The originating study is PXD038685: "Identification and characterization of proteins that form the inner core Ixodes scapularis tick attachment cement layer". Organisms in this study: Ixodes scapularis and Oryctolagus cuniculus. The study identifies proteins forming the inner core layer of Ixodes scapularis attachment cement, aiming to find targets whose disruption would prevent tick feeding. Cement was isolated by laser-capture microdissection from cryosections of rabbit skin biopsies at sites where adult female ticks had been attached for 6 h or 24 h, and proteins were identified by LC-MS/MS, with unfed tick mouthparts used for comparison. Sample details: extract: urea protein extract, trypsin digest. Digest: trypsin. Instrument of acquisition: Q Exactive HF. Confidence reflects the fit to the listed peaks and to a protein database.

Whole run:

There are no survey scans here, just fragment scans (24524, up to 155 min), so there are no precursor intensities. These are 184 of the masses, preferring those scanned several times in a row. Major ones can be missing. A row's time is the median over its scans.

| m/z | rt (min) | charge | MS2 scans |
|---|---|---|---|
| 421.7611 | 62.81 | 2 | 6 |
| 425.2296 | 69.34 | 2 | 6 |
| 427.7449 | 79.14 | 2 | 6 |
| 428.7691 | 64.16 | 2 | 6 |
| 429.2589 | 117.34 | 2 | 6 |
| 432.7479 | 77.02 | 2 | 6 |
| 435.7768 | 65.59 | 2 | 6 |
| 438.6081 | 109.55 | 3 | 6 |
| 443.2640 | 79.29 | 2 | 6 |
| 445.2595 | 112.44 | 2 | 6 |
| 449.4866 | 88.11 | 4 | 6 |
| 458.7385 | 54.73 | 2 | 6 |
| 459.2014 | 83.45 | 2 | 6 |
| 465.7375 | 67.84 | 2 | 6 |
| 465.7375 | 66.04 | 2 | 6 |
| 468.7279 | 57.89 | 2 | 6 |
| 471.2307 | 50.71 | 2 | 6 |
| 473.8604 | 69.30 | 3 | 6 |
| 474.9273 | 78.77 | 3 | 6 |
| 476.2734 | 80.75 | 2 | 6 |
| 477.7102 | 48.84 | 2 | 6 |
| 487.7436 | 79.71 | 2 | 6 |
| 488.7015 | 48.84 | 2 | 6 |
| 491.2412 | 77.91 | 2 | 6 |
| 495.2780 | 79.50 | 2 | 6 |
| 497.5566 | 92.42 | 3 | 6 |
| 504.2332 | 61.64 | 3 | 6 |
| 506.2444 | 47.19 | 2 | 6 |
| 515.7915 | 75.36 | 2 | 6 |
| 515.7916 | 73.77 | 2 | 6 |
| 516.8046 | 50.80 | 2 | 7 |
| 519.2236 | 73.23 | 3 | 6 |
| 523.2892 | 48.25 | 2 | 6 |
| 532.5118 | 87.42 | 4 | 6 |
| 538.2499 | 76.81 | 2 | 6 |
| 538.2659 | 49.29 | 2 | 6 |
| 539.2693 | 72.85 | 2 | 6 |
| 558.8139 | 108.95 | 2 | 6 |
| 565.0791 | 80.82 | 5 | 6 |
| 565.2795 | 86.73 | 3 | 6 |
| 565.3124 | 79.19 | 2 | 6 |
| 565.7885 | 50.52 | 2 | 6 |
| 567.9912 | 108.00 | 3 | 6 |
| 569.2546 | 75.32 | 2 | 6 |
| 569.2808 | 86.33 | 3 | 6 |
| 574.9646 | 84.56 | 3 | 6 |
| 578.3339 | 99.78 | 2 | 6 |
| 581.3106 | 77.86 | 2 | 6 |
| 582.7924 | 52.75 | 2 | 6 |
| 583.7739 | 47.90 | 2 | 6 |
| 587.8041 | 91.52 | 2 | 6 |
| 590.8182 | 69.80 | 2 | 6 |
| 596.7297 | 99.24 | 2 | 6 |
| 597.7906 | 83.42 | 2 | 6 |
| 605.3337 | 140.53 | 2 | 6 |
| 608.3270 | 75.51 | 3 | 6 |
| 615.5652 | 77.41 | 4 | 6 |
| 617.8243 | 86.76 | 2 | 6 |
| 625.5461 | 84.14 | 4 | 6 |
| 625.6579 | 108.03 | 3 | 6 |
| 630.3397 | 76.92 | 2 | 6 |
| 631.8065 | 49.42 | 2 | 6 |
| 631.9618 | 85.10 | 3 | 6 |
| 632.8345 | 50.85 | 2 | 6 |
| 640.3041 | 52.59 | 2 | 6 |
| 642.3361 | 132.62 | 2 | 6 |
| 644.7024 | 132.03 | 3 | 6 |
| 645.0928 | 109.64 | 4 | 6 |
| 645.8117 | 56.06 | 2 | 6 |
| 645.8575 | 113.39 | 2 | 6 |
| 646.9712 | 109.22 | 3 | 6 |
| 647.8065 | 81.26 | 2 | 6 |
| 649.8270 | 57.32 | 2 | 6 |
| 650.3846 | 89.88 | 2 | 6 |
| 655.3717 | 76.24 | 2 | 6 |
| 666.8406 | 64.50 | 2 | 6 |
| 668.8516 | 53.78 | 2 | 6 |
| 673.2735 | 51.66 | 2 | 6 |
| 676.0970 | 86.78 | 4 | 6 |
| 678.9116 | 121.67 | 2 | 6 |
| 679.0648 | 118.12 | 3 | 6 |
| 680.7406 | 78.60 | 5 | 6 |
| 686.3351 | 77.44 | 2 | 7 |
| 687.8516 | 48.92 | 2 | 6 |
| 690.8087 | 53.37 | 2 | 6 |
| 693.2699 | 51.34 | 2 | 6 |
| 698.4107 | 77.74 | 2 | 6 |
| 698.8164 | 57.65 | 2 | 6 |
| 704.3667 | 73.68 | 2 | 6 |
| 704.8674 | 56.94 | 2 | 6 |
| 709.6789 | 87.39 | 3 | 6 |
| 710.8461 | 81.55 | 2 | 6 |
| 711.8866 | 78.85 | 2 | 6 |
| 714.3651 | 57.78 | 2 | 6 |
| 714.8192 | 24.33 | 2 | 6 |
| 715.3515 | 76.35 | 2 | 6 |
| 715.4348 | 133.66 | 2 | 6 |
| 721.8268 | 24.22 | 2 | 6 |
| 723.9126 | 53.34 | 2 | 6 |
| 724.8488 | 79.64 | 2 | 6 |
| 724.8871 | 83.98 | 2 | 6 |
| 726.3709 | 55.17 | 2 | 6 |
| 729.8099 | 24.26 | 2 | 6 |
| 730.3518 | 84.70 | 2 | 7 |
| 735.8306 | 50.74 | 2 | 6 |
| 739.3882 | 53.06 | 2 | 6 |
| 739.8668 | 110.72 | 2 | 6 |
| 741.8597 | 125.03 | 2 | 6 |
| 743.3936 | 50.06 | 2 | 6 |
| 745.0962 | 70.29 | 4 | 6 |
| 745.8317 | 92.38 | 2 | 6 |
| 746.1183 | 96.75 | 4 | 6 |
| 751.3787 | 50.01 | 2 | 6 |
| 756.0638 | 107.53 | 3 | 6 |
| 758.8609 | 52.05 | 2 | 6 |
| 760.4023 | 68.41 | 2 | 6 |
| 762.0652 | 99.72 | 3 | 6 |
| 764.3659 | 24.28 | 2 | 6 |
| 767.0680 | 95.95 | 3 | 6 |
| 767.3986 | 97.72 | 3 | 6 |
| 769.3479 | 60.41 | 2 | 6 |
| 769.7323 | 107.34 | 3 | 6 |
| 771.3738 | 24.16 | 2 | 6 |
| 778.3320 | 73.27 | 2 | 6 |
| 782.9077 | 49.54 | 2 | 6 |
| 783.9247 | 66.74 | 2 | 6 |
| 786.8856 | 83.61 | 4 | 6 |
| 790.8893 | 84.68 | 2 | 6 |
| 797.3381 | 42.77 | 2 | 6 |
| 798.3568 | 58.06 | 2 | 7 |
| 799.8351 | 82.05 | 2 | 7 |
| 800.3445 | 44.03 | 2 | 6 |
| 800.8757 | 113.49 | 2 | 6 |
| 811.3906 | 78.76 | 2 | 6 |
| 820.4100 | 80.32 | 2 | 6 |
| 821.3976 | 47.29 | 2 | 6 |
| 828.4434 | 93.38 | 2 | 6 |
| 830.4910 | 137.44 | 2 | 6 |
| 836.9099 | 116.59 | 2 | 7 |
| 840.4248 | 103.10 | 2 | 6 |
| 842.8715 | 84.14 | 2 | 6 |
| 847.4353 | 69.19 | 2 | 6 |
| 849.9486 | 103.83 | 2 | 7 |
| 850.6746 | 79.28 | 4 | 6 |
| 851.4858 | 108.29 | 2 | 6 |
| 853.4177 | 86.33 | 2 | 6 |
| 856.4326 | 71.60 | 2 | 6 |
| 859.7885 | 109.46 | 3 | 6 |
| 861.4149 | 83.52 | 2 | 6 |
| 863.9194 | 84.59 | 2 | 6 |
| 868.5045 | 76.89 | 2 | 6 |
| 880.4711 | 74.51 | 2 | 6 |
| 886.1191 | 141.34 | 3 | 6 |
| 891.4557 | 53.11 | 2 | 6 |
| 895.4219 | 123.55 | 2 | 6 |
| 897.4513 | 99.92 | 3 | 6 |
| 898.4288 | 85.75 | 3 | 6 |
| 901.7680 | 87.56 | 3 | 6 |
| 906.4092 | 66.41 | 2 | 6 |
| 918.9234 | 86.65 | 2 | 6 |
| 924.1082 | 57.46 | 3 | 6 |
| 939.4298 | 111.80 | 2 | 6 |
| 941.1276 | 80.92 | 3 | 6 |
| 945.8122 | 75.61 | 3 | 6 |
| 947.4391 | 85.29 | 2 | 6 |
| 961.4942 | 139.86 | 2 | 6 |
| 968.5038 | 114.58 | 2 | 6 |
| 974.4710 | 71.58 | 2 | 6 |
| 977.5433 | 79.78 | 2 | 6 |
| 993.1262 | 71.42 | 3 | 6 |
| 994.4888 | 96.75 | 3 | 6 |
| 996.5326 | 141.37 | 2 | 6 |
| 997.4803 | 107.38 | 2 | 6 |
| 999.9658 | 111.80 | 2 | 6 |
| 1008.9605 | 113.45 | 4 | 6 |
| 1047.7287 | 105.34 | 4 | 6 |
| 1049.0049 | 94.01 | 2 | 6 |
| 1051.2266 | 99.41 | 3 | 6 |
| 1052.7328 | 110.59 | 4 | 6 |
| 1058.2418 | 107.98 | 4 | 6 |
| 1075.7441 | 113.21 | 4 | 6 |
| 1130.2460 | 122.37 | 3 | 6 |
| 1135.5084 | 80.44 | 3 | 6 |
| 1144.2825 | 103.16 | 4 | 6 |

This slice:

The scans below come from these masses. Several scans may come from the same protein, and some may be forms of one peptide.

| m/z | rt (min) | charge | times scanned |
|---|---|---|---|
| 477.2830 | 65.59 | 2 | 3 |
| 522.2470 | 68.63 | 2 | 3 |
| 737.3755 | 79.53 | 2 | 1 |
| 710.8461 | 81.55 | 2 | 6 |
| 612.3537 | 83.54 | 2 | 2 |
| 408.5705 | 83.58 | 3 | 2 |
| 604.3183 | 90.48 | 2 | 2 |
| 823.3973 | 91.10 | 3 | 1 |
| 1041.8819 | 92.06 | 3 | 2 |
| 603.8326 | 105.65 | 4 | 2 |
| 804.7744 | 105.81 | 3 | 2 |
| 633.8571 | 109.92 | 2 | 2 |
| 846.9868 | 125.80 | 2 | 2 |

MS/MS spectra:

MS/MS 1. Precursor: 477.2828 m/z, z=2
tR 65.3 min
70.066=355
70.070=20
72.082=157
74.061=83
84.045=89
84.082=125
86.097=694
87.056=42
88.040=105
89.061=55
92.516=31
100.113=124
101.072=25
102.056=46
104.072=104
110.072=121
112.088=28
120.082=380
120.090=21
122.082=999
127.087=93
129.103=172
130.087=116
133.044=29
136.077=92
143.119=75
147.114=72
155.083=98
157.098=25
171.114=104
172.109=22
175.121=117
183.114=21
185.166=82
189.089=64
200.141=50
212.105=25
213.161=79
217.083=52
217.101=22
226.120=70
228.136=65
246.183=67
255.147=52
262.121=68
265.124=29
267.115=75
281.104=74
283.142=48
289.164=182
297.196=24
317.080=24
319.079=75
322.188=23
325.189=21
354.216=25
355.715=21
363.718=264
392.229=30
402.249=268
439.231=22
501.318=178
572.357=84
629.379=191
Candidates, best first:
- LGGPGAVLGGR - 99%
From: Cuticle protein, putative (IscW_ISCW017294, B7PA52)
Marked peaks: 70.066 (P immonium), 72.082 (V immonium), 86.097 (L/I immonium), 112.088 (R-NH3 immonium), 127.087 (int. GP-CO), 143.119 (a2), 155.083 (int. GP), 171.114 (b2), 175.121 (y1), 185.166 (int. VL-CO), 200.141 (a3), 212.105 (int. GGP), 213.161 (int. VL), 226.120 (int. PGA), 228.136 (b3), 283.142 (int. GPGA), 289.164 (y3), 297.196 (a4), 325.189 (b4), 363.718 (y8 2+), 392.229 (y9 2+), 402.249 (y4), 501.318 (y5), 572.357 (y6), 629.379 (y7)

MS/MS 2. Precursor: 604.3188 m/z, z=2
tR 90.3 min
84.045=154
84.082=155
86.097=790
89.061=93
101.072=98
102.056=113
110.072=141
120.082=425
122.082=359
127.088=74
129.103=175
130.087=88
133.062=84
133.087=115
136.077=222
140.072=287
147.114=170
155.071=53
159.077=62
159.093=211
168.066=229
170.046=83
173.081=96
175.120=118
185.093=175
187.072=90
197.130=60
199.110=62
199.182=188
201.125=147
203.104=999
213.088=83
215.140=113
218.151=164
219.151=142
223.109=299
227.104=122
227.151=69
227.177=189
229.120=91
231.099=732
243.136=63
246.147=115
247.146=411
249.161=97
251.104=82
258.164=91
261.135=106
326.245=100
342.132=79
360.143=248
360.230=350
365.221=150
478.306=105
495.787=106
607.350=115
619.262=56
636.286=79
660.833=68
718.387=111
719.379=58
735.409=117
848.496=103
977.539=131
Candidates, best first:
- TEELQELFAK - 99%
From: Putative rna-binding protein lark (A0A4D5RH88)
Marked peaks: 84.045 (E-H2O immonium), 84.082 (K-NH3 immonium), 86.097 (L/I immonium), 101.072 (Q immonium), 102.056 (E immonium), 120.082 (F immonium), 129.103 (y1-H2O), 130.087 (y1-NH3), 147.114 (y1), 201.125 (y2-NH3), 203.104 (a2), 213.088 (b2-H2O), 215.140 (int. EL-CO), 218.151 (y2), 231.099 (b2), 243.136 (int. EL), 342.132 (b3-H2O), 360.143 (b3), 365.221 (y3), 478.306 (y4), 607.350 (y5), 718.387 (y6-NH3), 735.409 (y6), 848.496 (y7), 977.539 (y8)

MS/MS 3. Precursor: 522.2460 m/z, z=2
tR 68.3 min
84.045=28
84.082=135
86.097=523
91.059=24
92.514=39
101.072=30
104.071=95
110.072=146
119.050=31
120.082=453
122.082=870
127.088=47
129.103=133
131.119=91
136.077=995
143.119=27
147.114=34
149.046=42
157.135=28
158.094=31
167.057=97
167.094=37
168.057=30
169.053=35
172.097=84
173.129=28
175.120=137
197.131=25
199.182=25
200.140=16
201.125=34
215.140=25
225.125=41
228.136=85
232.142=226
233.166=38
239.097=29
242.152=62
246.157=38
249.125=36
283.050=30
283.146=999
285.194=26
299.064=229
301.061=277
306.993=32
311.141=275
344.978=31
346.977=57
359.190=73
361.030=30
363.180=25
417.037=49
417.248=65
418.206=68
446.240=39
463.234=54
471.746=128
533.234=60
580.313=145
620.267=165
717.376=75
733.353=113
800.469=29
Candidates, best first:
- YFLSDADGR - 99%
From: Cuticle protein, putative (IscW_ISCW017294, B7PA52)
Marked peaks: 86.097 (L/I immonium), 120.082 (F immonium), 136.077 (Y immonium), 158.094 (y1-NH3), 173.129 (int. LS-CO), 175.120 (y1), 201.125 (int. LS), 232.142 (y2), 283.146 (a2), 311.141 (b2), 418.206 (y4), 533.234 (y5), 620.267 (y6), 733.353 (y7)

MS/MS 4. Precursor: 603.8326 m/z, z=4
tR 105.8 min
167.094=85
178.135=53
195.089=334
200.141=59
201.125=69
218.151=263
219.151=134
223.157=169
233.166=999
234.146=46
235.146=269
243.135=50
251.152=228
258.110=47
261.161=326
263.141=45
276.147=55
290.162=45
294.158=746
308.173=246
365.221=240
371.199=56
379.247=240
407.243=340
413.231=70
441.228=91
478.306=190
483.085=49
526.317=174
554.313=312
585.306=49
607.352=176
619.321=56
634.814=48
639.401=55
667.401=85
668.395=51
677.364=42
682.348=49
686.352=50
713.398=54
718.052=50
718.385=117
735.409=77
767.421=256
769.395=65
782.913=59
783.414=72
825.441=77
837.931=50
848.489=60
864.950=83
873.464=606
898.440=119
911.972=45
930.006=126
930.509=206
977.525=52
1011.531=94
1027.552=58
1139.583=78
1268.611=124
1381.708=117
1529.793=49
Against scan 2, the neutral mass is about 1204.68 Da heavier. Shared peaks include that scan's y2, y3, y4, y5, y6 and y7.
Candidates, best first:
- LFVGHLPDGLRTEELQELFAK - 99%
From: Putative rna-binding protein lark (A0A4D5RH88)
Marked peaks: 167.094 (int. GH-CO), 195.089 (int. GH), 200.141 (y2-H2O), 201.125 (y2-NH3), 218.151 (y2), 223.157 (int. HL-CO), 233.166 (a2), 243.135 (int. EL), 251.152 (int. HL), 258.110 (int. QE), 261.161 (b2), 294.158 (int. VGH), 308.173 (int. GHL), 365.221 (y3), 407.243 (int. VGHL), 441.228 (int. FVGH), 478.306 (y4), 526.317 (a5), 554.313 (b5), 607.352 (y5), 639.401 (a6), 667.401 (b6), 718.052 (y19 3+), 718.385 (b13 2+), 735.409 (y6), 767.421 (y13 2+), 782.913 (b14 2+), 783.414 (b14 2+ M+1), 848.489 (y7), 864.950 (y15-NH3 2+), 873.464 (y15 2+), 930.006 (y16 2+), 930.509 (y16 2+ M+1)

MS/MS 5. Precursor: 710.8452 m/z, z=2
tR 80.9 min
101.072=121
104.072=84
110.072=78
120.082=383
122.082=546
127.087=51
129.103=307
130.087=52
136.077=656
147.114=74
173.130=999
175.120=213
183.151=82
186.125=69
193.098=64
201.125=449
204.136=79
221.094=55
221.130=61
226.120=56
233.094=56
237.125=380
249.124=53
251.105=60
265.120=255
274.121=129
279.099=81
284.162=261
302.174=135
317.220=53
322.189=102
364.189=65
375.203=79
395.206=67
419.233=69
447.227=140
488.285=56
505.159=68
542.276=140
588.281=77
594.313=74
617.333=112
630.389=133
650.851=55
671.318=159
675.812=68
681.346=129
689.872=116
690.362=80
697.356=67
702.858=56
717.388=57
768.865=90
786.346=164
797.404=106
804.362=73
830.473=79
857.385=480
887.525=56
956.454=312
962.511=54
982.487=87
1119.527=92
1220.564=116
Candidates, best first:
- TVTYVADEFGYR - 99%
From: Cuticle protein, putative (IscW_ISCW017294, B7PA52)
Marked peaks: 120.082 (F immonium), 136.077 (Y immonium), 173.130 (a2), 175.120 (y1), 193.098 (int. GY-CO), 201.125 (b2), 221.094 (int. GY), 237.125 (int. TY-CO), 265.120 (int. TY), 284.162 (b3-H2O), 302.174 (b3), 364.189 (int. VTY), 395.206 (y3), 447.227 (b4-H2O), 542.276 (y4), 617.333 (b6-H2O), 671.318 (y5), 786.346 (y6), 857.385 (y7), 956.454 (y8), 1119.527 (y9), 1220.564 (y10)

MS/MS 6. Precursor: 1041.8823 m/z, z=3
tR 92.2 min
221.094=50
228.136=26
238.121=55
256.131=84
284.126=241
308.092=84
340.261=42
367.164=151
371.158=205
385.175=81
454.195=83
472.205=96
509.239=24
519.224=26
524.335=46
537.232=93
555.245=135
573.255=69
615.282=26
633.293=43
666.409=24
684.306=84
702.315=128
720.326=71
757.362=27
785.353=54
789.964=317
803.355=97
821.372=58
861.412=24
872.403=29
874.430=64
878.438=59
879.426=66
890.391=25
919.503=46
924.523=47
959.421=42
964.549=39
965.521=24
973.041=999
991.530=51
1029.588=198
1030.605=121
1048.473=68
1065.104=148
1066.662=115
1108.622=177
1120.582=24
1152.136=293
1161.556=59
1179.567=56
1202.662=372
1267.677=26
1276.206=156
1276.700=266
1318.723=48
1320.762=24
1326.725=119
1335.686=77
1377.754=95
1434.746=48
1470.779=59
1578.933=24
Candidates, best first:
- SPADTTFTSSALPGPDAAVAAEGQVVAAPLRR - 90%
From: a variant or close relative of Cuticle protein, putative (IscW_ISCW017294, B7PA52)
Marked peaks: 228.136 (a3), 238.121 (b3-H2O), 256.131 (b3), 284.126 (int. PAD), 367.164 (int. PGPD), 371.158 (b4), 385.175 (int. PADT), 454.195 (b5-H2O), 472.205 (b5), 509.239 (int. PGPDAA), 524.335 (y4-NH3), 555.245 (b6-H2O), 573.255 (b6), 633.293 (int. PADTTF), 666.409 (y6-NH3), 702.315 (b7-H2O), 720.326 (b7), 789.964 (y16 2+), 803.355 (b8-H2O), 821.372 (b8), 890.391 (b9-H2O), 924.523 (y19 2+), 973.041 (y20 2+), 1029.588 (y21 2+), 1048.473 (b11-H2O), 1065.104 (y22 2+), 1066.662 (y10), 1108.622 (y23 2+), 1152.136 (y24 2+), 1161.556 (b12-H2O), 1179.567 (b12), 1202.662 (y25 2+), 1267.677 (y26-NH3 2+), 1276.206 (y26 2+), 1276.700 (y26 2+ M+1), 1320.762 (y13-NH3), 1326.725 (y27 2+), 1434.746 (y29 2+), 1578.933 (y16)

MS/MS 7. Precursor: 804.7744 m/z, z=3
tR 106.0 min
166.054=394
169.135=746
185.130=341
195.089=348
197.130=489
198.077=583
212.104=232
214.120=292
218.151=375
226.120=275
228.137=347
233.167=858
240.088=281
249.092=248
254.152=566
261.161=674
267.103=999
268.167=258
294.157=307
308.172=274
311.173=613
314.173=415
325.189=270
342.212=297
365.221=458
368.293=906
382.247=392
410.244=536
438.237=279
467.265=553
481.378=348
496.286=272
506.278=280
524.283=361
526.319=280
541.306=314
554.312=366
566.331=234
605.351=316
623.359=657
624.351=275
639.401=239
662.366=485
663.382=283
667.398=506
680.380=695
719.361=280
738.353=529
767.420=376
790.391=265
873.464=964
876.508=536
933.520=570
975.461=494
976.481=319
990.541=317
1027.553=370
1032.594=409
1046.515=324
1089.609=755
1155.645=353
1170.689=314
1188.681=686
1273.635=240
The same neutral mass as scan 4, in a different charge state and at about the same time. Recurring here: scan 4's b2, b5, b6, y2, y3, y13 2+ and y15 2+.
Candidates, best first:
- LFVGHLPDGLRTEELQELFAK - 90%
From: Putative rna-binding protein lark (A0A4D5RH88)
Marked peaks: 218.151 (y2), 233.167 (a2), 261.161 (b2), 365.221 (y3), 526.319 (a5), 554.312 (b5), 639.401 (a6), 667.398 (b6), 767.420 (y13 2+), 873.464 (y15 2+)

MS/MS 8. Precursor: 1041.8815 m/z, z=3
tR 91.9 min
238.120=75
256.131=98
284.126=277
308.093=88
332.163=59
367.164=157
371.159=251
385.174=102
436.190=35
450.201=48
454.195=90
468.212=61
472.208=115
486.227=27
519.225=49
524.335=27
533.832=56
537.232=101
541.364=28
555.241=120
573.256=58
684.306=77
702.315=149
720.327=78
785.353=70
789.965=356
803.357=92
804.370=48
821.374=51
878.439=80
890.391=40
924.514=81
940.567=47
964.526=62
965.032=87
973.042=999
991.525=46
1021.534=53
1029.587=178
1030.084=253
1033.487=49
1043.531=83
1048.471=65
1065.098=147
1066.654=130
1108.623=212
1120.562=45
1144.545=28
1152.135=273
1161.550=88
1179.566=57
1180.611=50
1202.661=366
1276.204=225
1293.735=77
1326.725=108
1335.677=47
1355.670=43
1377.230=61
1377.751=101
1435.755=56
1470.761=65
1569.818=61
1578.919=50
The same precursor as scan 6 and at about the same time. Shared peaks include scan 6's y20 2+, y21 2+, y22 2+, y23 2+, y24 2+, y25 2+, y26 2+ and y27 2+.
Candidates, best first:
- SPADTTFTSSALPGPDAAVAAEGQVVAAPLRR - 90%
From: a variant or close relative of Cuticle protein, putative (IscW_ISCW017294, B7PA52)
Marked peaks: 238.120 (b3-H2O), 256.131 (b3), 284.126 (int. PAD), 367.164 (int. PGPD), 371.159 (b4), 385.174 (int. PADT), 454.195 (b5-H2O), 472.208 (b5), 486.227 (int. PADTT), 524.335 (y4-NH3), 533.832 (y10 2+), 541.364 (y4), 555.241 (b6-H2O), 573.256 (b6), 702.315 (b7-H2O), 720.327 (b7), 789.965 (y16 2+), 803.357 (b8-H2O), 821.374 (b8), 890.391 (b9-H2O), 924.514 (y19 2+), 964.526 (y20-NH3 2+), 965.032 (y20-NH3 2+ M+1), 973.042 (y20 2+), 1029.587 (y21 2+), 1030.084 (y21 2+ M+1), 1048.471 (b11-H2O), 1065.098 (y22 2+), 1066.654 (y10), 1108.623 (y23 2+), 1152.135 (y24 2+), 1161.550 (b12-H2O), 1179.566 (b12), 1202.661 (y25 2+), 1276.204 (y26 2+), 1326.725 (y27 2+), 1377.230 (y28 2+), 1578.919 (y16)

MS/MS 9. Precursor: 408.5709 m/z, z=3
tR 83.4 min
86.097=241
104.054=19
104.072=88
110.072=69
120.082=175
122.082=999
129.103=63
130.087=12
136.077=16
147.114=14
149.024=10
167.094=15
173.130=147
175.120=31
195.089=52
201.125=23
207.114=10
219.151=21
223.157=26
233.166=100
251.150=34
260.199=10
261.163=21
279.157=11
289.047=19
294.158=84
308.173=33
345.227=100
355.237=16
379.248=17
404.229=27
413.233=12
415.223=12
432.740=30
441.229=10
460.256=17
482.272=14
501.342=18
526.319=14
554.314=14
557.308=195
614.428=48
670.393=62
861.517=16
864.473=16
Relative to scan 4, this peptide measures about 1188.61 Da lighter. Shared peaks include that scan's b2 and b5. Moved by the same mass, divided by the ion's charge: scan 4's y15 2+ to 279.157 (y5 2+ here).
Candidates, best first:
- LFVGHLPDGLR - 99%
From: Putative rna-binding protein lark (A0A4D5RH88)
Marked peaks: 86.097 (L/I immonium), 110.072 (H immonium), 120.082 (F immonium), 175.120 (y1), 233.166 (a2), 261.163 (b2), 279.157 (y5 2+), 294.158 (int. VGH), 308.173 (int. GHL), 345.227 (y3), 404.229 (y7 2+), 432.740 (y8 2+), 441.229 (int. FVGH), 460.256 (y4), 482.272 (y9 2+), 526.319 (a5), 554.314 (b5), 557.308 (y5), 670.393 (y6), 864.473 (y8)

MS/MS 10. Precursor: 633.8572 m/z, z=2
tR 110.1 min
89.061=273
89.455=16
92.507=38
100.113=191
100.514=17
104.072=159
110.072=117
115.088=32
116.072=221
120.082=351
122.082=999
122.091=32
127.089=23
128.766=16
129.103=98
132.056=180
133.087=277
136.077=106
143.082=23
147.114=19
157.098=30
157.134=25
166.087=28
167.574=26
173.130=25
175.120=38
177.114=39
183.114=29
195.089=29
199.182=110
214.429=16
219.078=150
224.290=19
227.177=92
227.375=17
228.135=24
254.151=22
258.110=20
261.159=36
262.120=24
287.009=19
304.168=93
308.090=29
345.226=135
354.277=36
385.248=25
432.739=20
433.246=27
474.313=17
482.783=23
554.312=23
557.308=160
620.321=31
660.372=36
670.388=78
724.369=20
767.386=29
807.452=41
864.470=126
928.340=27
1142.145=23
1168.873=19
Relative to scan 9, this peptide measures about 43.01 Da heavier. Shared peaks include scan 9's y1, y3, y5, y6, y8 and y8 2+. Moved by the same mass: that scan's b2 to 304.168.
Candidates, best first:
- (+43.01)-LFVGHLPDGLR - 90%
From: Putative rna-binding protein lark (A0A4D5RH88)
Marked peaks: 110.072 (H immonium), 120.082 (F immonium), 129.103 (a1), 157.098 (b1), 175.120 (y1), 304.168 (b2), 345.226 (y3), 432.739 (y8 2+), 557.308 (y5), 670.388 (y6), 807.452 (b7), 864.470 (y8)

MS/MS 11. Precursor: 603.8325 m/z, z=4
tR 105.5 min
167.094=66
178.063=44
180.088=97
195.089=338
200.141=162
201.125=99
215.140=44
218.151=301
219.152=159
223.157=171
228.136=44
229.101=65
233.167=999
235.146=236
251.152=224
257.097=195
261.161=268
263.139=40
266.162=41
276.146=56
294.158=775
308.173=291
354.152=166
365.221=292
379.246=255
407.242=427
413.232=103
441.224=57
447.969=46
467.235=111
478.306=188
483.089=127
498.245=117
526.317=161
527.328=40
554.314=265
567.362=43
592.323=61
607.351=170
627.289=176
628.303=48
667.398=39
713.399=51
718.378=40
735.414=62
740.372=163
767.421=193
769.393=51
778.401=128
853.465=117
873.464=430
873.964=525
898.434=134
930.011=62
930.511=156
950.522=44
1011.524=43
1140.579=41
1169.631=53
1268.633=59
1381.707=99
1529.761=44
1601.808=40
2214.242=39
Same precursor as scan 4 and at about the same time. Shared peaks include that scan's y2, y3, y4, y5, y6, y13 2+, y15 2+ and y16 2+.
Candidates, best first:
- LFVGHLPDGLRTEELQELFAK - 99%
From: Putative rna-binding protein lark (A0A4D5RH88)
Marked peaks: 200.141 (y2-H2O), 201.125 (y2-NH3), 218.151 (y2), 233.167 (a2), 261.161 (b2), 294.158 (int. VGH), 308.173 (int. GHL), 365.221 (y3), 407.242 (int. VGHL), 441.224 (int. FVGH), 478.306 (y4), 526.317 (a5), 554.314 (b5), 607.351 (y5), 667.398 (b6), 718.378 (y6-NH3), 735.414 (y6), 767.421 (y13 2+), 873.464 (y15 2+), 873.964 (y15 2+ M+1), 930.011 (y16 2+)

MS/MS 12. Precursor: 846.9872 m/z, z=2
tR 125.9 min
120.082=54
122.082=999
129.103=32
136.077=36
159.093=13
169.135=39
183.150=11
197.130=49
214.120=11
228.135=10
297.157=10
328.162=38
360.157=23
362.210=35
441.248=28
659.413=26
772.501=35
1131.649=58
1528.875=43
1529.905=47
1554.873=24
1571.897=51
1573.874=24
Candidates, best first: unassigned

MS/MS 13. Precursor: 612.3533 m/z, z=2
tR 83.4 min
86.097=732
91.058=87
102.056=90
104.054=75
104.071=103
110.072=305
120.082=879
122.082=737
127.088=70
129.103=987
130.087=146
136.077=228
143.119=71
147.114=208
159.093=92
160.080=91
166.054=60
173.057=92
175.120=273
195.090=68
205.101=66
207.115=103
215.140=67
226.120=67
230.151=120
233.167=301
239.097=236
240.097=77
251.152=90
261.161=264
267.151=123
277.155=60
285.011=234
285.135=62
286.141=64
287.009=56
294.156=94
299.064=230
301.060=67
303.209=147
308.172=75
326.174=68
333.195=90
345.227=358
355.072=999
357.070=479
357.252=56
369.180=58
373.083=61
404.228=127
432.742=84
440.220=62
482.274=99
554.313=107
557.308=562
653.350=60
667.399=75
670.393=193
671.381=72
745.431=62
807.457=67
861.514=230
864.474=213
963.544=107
The same neutral mass as scan 9, in a different charge state and at about the same time. Shared peaks include that scan's y1, y3, y5, y6, y7 2+, y8, y8 2+ and y9 2+.
Candidates, best first:
- LFVGHLPDGLR - 99%
From: Putative rna-binding protein lark (A0A4D5RH88)
Marked peaks: 86.097 (L/I immonium), 110.072 (H immonium), 120.082 (F immonium), 175.120 (y1), 233.167 (a2), 261.161 (b2), 286.141 (int. DGL), 294.156 (int. VGH), 308.172 (int. GHL), 326.174 (int. LPD), 345.227 (y3), 404.228 (y7 2+), 432.742 (y8 2+), 482.274 (y9 2+), 554.313 (b5), 557.308 (y5), 667.399 (b6), 670.393 (y6), 807.457 (y7), 864.474 (y8), 963.544 (y9)

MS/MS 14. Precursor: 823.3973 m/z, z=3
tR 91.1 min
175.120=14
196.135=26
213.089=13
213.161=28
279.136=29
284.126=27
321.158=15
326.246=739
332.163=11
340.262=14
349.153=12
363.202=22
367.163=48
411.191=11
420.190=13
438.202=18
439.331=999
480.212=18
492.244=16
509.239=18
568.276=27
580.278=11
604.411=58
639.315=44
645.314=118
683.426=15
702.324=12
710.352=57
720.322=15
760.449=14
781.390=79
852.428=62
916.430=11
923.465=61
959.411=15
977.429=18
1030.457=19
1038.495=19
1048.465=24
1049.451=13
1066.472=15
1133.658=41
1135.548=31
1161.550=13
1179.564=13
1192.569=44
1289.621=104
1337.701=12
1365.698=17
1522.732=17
Candidates, best first:
- SPADTTFTSSALPGPDAAAAFESTR - 99%
From: Cuticle protein, putative (IscW_ISCW017294, B7PA52)
Marked peaks: 175.120 (y1), 284.126 (int. PAD), 363.202 (y3), 367.163 (int. PGPD), 438.202 (int. PGPDA), 492.244 (y4), 509.239 (int. PGPDAA), 568.276 (y11 2+), 639.315 (y5), 645.314 (y13 2+), 710.352 (y6), 720.322 (b7), 781.390 (y7), 852.428 (y8), 923.465 (y9), 977.429 (b10-H2O), 1038.495 (y10), 1048.465 (b11-H2O), 1066.472 (b11), 1135.548 (y11), 1161.550 (b12-H2O), 1179.564 (b12), 1192.569 (y12), 1289.621 (y13)

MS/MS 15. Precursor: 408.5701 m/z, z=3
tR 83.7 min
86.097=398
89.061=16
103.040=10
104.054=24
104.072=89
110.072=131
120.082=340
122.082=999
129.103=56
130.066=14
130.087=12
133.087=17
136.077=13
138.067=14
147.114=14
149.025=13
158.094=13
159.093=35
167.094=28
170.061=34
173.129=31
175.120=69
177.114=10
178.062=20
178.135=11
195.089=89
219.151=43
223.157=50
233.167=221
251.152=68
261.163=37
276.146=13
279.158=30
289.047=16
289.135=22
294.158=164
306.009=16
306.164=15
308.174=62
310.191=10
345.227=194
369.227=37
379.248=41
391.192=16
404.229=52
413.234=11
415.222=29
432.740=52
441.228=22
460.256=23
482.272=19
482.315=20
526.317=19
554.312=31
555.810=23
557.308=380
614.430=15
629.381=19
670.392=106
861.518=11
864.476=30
The same precursor as scan 9 and at about the same time. Shared peaks include that scan's y4, y5, y5 2+, y6, y7 2+, y8, y8 2+ and y9 2+.
Candidates, best first:
- LFVGHLPDGLR - 99%
From: Putative rna-binding protein lark (A0A4D5RH88)
Marked peaks: 86.097 (L/I immonium), 110.072 (H immonium), 120.082 (F immonium), 158.094 (y1-NH3), 167.094 (int. GH-CO), 175.120 (y1), 195.089 (int. GH), 223.157 (int. HL-CO), 233.167 (a2), 251.152 (int. HL), 261.163 (b2), 279.158 (y5 2+), 294.158 (int. VGH), 308.174 (int. GHL), 345.227 (y3), 404.229 (y7 2+), 432.740 (y8 2+), 441.228 (int. FVGH), 460.256 (y4), 482.272 (y9 2+), 526.317 (a5), 554.312 (b5), 555.810 (y10 2+), 557.308 (y5), 670.392 (y6), 864.476 (y8)

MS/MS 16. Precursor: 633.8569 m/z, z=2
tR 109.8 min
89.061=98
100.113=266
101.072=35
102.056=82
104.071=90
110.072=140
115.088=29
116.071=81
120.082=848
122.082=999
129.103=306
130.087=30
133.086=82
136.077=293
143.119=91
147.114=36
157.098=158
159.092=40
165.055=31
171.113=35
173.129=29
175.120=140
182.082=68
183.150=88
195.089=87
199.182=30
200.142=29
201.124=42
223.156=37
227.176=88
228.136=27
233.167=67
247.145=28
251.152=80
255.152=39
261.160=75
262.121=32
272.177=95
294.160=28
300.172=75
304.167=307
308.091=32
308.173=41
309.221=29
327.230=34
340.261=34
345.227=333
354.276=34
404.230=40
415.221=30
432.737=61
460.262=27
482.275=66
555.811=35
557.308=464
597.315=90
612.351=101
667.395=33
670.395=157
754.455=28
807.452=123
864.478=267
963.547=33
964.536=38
The same precursor as scan 10 and at about the same time. Shared peaks include scan 10's b2, b7, y1, y3, y5, y6, y8 and y8 2+.
Candidates, best first:
- (+43.01)-LFVGHLPDGLR - 90%
From: Putative rna-binding protein lark (A0A4D5RH88)
Marked peaks: 110.072 (H immonium), 120.082 (F immonium), 129.103 (a1), 143.119 (int. GL-CO), 157.098 (b1), 171.113 (int. GL), 175.120 (y1), 195.089 (int. GH), 223.156 (int. HL-CO), 247.145 (int. FV), 251.152 (int. HL), 294.160 (int. VGH), 304.167 (b2), 308.173 (int. GHL), 345.227 (y3), 404.230 (b7 2+), 432.737 (y8 2+), 460.262 (b4), 482.275 (y9 2+), 555.811 (y10 2+), 557.308 (y5), 597.315 (b5), 670.395 (y6), 807.452 (b7), 864.478 (y8), 963.547 (y9)

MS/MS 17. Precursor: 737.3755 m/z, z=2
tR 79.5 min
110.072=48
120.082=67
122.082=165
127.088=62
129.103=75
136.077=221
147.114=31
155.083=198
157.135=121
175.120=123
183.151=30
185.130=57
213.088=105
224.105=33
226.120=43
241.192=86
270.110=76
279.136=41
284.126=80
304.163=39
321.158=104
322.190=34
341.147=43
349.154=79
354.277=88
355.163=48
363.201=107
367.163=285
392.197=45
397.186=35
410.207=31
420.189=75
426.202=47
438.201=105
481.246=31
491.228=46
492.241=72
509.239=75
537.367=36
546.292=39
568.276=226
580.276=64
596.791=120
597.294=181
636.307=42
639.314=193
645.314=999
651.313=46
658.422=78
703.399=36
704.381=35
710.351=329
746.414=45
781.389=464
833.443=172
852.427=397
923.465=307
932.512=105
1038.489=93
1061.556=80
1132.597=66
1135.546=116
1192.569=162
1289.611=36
Compared with scan 14, the neutral mass is about 994.43 Da lighter. Shared peaks include scan 14's y8, y9, y10, y11, y11 2+, y12, y13 and y13 2+. Moved by the same mass: scan 14's b12 to 185.130 (b2 here).
Candidates, best first:
- ALPGPDAAAAFESTR - 99%
From: Cuticle protein, putative (IscW_ISCW017294, B7PA52)
Marked peaks: 120.082 (F immonium), 127.088 (int. PG-CO), 155.083 (int. PG), 157.135 (a2), 175.120 (y1), 185.130 (b2), 213.088 (int. PD), 270.110 (int. GPD), 284.126 (int. PDA), 341.147 (int. GPDA), 355.163 (int. PDAA), 363.201 (y3), 367.163 (int. PGPD), 426.202 (int. PDAAA), 438.201 (int. PGPDA), 492.241 (y4), 509.239 (int. PGPDAA), 568.276 (y11 2+), 596.791 (y12 2+), 636.307 (y13-H2O 2+), 639.314 (y5), 645.314 (y13 2+), 710.351 (y6), 781.389 (y7), 852.427 (y8), 923.465 (y9), 1038.489 (y10), 1135.546 (y11), 1192.569 (y12), 1289.611 (y13)

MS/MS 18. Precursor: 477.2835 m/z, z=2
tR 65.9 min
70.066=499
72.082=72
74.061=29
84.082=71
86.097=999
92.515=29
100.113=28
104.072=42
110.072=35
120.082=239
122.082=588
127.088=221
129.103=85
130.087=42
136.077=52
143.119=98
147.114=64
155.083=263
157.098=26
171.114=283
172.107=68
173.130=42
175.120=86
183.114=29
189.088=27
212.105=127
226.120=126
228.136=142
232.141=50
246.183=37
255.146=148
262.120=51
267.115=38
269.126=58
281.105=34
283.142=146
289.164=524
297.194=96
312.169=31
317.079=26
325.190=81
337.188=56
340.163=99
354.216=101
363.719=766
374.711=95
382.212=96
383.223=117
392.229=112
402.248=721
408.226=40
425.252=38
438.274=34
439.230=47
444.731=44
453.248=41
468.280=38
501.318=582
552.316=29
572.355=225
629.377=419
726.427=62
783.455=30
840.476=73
The same precursor as scan 1. Shared peaks include that scan's y1, y3, y4, y5, y6, y7, y8 2+ and y9 2+.
Candidates, best first:
- LGGPGAVLGGR - 99%
From: Cuticle protein, putative (IscW_ISCW017294, B7PA52)
Marked peaks: 70.066 (P immonium), 72.082 (V immonium), 86.097 (L/I immonium), 127.088 (int. GP-CO), 143.119 (a2), 155.083 (int. GP), 171.114 (b2), 175.120 (y1), 212.105 (int. GGP), 226.120 (int. PGA), 228.136 (b3), 232.141 (y2), 269.126 (int. GGPG), 283.142 (int. GPGA), 289.164 (y3), 297.194 (a4), 325.190 (b4), 354.216 (a5), 363.719 (y8 2+), 382.212 (b5), 392.229 (y9 2+), 402.248 (y4), 425.252 (a6), 438.274 (int. PGAVL), 453.248 (b6), 468.280 (p-H2O 2+), 501.318 (y5), 552.316 (b7), 572.355 (y6), 629.377 (y7), 726.427 (y8), 783.455 (y9), 840.476 (y10)

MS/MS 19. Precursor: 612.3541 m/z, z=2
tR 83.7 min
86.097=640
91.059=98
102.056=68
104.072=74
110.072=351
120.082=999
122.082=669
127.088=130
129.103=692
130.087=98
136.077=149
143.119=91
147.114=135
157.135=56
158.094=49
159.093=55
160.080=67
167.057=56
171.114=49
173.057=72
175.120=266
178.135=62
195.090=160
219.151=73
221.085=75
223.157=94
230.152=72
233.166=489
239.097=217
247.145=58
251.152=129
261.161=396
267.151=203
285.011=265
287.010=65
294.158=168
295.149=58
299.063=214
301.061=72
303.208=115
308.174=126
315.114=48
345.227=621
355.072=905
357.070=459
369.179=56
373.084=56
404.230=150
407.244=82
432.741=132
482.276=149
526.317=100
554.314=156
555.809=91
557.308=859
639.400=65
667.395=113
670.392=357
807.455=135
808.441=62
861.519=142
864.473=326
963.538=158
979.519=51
The same precursor as scan 13 and at about the same time. The peaks in common include scan 13's y5, y6, y7, y7 2+, y8, y8 2+, y9 and y9 2+.
Candidates, best first:
- LFVGHLPDGLR - 99%
From: Putative rna-binding protein lark (A0A4D5RH88)
Marked peaks: 86.097 (L/I immonium), 110.072 (H immonium), 120.082 (F immonium), 143.119 (int. GL-CO), 158.094 (y1-NH3), 171.114 (int. GL), 173.057 (int. DG), 175.120 (y1), 195.090 (int. GH), 219.151 (int. FV-CO), 223.157 (int. HL-CO), 233.166 (a2), 247.145 (int. FV), 251.152 (int. HL), 261.161 (b2), 294.158 (int. VGH), 308.174 (int. GHL), 345.227 (y3), 404.230 (y7 2+), 407.244 (int. VGHL), 432.741 (y8 2+), 482.276 (y9 2+), 526.317 (a5), 554.314 (b5), 555.809 (y10 2+), 557.308 (y5), 639.400 (a6), 667.395 (b6), 670.392 (y6), 807.455 (y7), 864.473 (y8), 963.538 (y9)

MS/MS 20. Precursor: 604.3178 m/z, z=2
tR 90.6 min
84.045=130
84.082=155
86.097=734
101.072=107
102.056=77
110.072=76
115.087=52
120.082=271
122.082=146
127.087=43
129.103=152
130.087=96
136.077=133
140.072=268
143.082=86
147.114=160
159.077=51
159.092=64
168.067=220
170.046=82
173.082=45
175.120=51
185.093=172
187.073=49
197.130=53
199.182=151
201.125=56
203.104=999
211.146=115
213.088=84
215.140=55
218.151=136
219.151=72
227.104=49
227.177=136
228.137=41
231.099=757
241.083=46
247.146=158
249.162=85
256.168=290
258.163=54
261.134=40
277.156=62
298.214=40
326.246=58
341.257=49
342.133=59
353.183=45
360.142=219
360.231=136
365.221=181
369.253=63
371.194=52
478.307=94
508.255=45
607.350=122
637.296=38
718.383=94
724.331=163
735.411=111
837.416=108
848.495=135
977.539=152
Same precursor as scan 2 and at about the same time. The peaks in common include scan 2's y1, y2, y3, y4, y5, y6, y7 and y8.
Candidates, best first:
- TEELQELFAK - 99%
From: Putative rna-binding protein lark (A0A4D5RH88)
Marked peaks: 84.045 (E-H2O immonium), 84.082 (K-NH3 immonium), 86.097 (L/I immonium), 101.072 (Q immonium), 102.056 (E immonium), 120.082 (F immonium), 129.103 (y1-H2O), 130.087 (y1-NH3), 147.114 (y1), 201.125 (y2-NH3), 203.104 (a2), 213.088 (b2-H2O), 218.151 (y2), 231.099 (b2), 342.133 (b3-H2O), 353.183 (int. ELQ-H2O), 360.142 (b3), 365.221 (y3), 371.194 (int. ELQ), 478.307 (y4), 607.350 (y5), 718.383 (y6-NH3), 735.411 (y6), 848.495 (y7), 977.539 (y8)

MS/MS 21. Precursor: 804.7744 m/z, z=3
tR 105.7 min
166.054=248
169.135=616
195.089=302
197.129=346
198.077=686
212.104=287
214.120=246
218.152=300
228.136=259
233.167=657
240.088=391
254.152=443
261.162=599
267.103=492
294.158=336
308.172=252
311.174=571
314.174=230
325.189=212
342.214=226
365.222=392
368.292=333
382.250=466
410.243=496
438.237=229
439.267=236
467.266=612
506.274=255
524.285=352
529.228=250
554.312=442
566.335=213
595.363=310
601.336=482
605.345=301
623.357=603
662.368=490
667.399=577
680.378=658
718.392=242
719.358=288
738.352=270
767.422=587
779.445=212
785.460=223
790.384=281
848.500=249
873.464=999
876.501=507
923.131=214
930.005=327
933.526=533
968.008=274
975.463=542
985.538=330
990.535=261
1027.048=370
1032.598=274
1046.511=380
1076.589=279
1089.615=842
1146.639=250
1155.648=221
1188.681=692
Same precursor as scan 7 and at about the same time. Shared peaks include that scan's b2, b5, b6, y2, y3, y13 2+ and y15 2+.
Candidates, best first:
- LFVGHLPDGLRTEELQELFAK - 99%
From: Putative rna-binding protein lark (A0A4D5RH88)
Marked peaks: 218.152 (y2), 233.167 (a2), 261.162 (b2), 294.158 (int. VGH), 308.172 (int. GHL), 365.222 (y3), 554.312 (b5), 667.399 (b6), 718.392 (b13 2+), 767.422 (y13 2+), 848.500 (y7), 873.464 (y15 2+), 930.005 (y16 2+), 968.008 (b17 2+), 1027.048 (y18 2+), 1076.589 (y19 2+)

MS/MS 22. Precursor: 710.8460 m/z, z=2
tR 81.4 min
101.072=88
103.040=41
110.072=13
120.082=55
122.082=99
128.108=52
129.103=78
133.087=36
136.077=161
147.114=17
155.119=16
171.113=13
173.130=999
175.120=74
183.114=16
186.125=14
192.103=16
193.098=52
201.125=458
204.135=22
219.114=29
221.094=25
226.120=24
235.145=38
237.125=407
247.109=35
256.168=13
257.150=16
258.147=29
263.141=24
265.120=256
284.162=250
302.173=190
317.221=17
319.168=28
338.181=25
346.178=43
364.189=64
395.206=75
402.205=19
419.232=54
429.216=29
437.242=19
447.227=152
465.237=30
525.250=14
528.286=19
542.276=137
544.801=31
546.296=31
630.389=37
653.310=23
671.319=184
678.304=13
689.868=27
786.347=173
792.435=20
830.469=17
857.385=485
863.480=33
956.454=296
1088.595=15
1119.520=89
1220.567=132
The same precursor as scan 5. Recurring here: that scan's y3, y4, y5, y6, y7, y8, y9 and y10.
Candidates, best first:
- TVTYVADEFGYR - 99%
From: Cuticle protein, putative (IscW_ISCW017294, B7PA52)
Marked peaks: 120.082 (F immonium), 136.077 (Y immonium), 171.113 (int. VA), 173.130 (a2), 175.120 (y1), 183.114 (b2-H2O), 193.098 (int. GY-CO), 201.125 (b2), 221.094 (int. GY), 235.145 (int. YV-CO), 237.125 (int. TY-CO), 247.109 (int. TY-H2O), 263.141 (int. YV), 265.120 (int. TY), 284.162 (b3-H2O), 302.173 (b3), 338.181 (y2), 346.178 (int. VTY-H2O), 364.189 (int. VTY), 395.206 (y3), 437.242 (a4), 447.227 (b4-H2O), 465.237 (b4), 525.250 (y4-NH3), 542.276 (y4), 546.296 (b5-H2O), 653.310 (y5-H2O), 671.319 (y5), 786.347 (y6), 857.385 (y7), 956.454 (y8), 1119.520 (y9), 1220.567 (y10)

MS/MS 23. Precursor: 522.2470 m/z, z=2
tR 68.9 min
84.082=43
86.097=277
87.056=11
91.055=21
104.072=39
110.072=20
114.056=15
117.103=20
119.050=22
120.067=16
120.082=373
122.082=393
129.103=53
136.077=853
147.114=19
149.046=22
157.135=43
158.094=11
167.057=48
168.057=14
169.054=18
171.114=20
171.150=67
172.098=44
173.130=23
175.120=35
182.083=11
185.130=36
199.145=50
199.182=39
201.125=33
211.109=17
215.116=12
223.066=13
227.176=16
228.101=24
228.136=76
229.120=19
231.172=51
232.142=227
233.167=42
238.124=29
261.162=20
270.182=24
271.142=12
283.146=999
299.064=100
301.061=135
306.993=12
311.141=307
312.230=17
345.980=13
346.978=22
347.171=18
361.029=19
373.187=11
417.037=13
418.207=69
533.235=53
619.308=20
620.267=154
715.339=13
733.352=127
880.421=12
The same precursor as scan 3. Recurring here: scan 3's b2, y1, y2, y4, y5, y6 and y7.
Candidates, best first:
- YFLSDADGR - 99%
From: Cuticle protein, putative (IscW_ISCW017294, B7PA52)
Marked peaks: 86.097 (L/I immonium), 120.082 (F immonium), 136.077 (Y immonium), 158.094 (y1-NH3), 173.130 (int. LS-CO), 175.120 (y1), 201.125 (int. LS), 215.116 (y2-NH3), 232.142 (y2), 233.167 (int. FL-CO), 261.162 (int. FL), 283.146 (a2), 311.141 (b2), 347.171 (y3), 418.207 (y4), 533.235 (y5), 620.267 (y6), 715.339 (y7-H2O), 733.352 (y7), 880.421 (y8)

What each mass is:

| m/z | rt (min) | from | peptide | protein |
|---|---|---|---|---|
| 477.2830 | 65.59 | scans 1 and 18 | LGGPGAVLGGR | Cuticle protein, putative (B7PA52) |
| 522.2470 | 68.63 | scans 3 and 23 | YFLSDADGR | Cuticle protein, putative (B7PA52) |
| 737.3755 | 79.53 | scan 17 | ALPGPDAAAAFESTR | Cuticle protein, putative (B7PA52) |
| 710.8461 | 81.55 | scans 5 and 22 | TVTYVADEFGYR | Cuticle protein, putative (B7PA52) |
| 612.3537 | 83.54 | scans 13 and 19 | LFVGHLPDGLR | Putative rna-binding protein lark (A0A4D5RH88) |
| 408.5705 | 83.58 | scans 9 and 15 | LFVGHLPDGLR | Putative rna-binding protein lark (A0A4D5RH88) |
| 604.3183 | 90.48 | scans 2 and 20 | TEELQELFAK | Putative rna-binding protein lark (A0A4D5RH88) |
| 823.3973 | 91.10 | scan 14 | SPADTTFTSSALPGPDAAAAFESTR | Cuticle protein, putative (B7PA52) |
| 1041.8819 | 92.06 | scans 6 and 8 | SPADTTFTSSALPGPDAAVAAEGQVVAAPLRR | a variant or close relative of Cuticle protein, putative (B7PA52) |
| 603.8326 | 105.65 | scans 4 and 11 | LFVGHLPDGLRTEELQELFAK | Putative rna-binding protein lark (A0A4D5RH88) |
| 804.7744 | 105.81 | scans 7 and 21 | LFVGHLPDGLRTEELQELFAK | Putative rna-binding protein lark (A0A4D5RH88) |
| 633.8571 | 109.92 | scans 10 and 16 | (+43.01)-LFVGHLPDGLR | Putative rna-binding protein lark (A0A4D5RH88) |
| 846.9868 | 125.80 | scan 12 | no label | - |

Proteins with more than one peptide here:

- Scans 1, 3, 5, 6, 8, 14, 17, 18, 22 and 23: 6 peptides of Cuticle protein, putative (IscW_ISCW017294, B7PA52) or of its close relatives.
- Scans 2, 4, 7, 9, 10, 11, 13, 15, 16, 19, 20 and 21: 3 peptides of Putative rna-binding protein lark (A0A4D5RH88). These scans cover residues 3-23 of its 215 residues.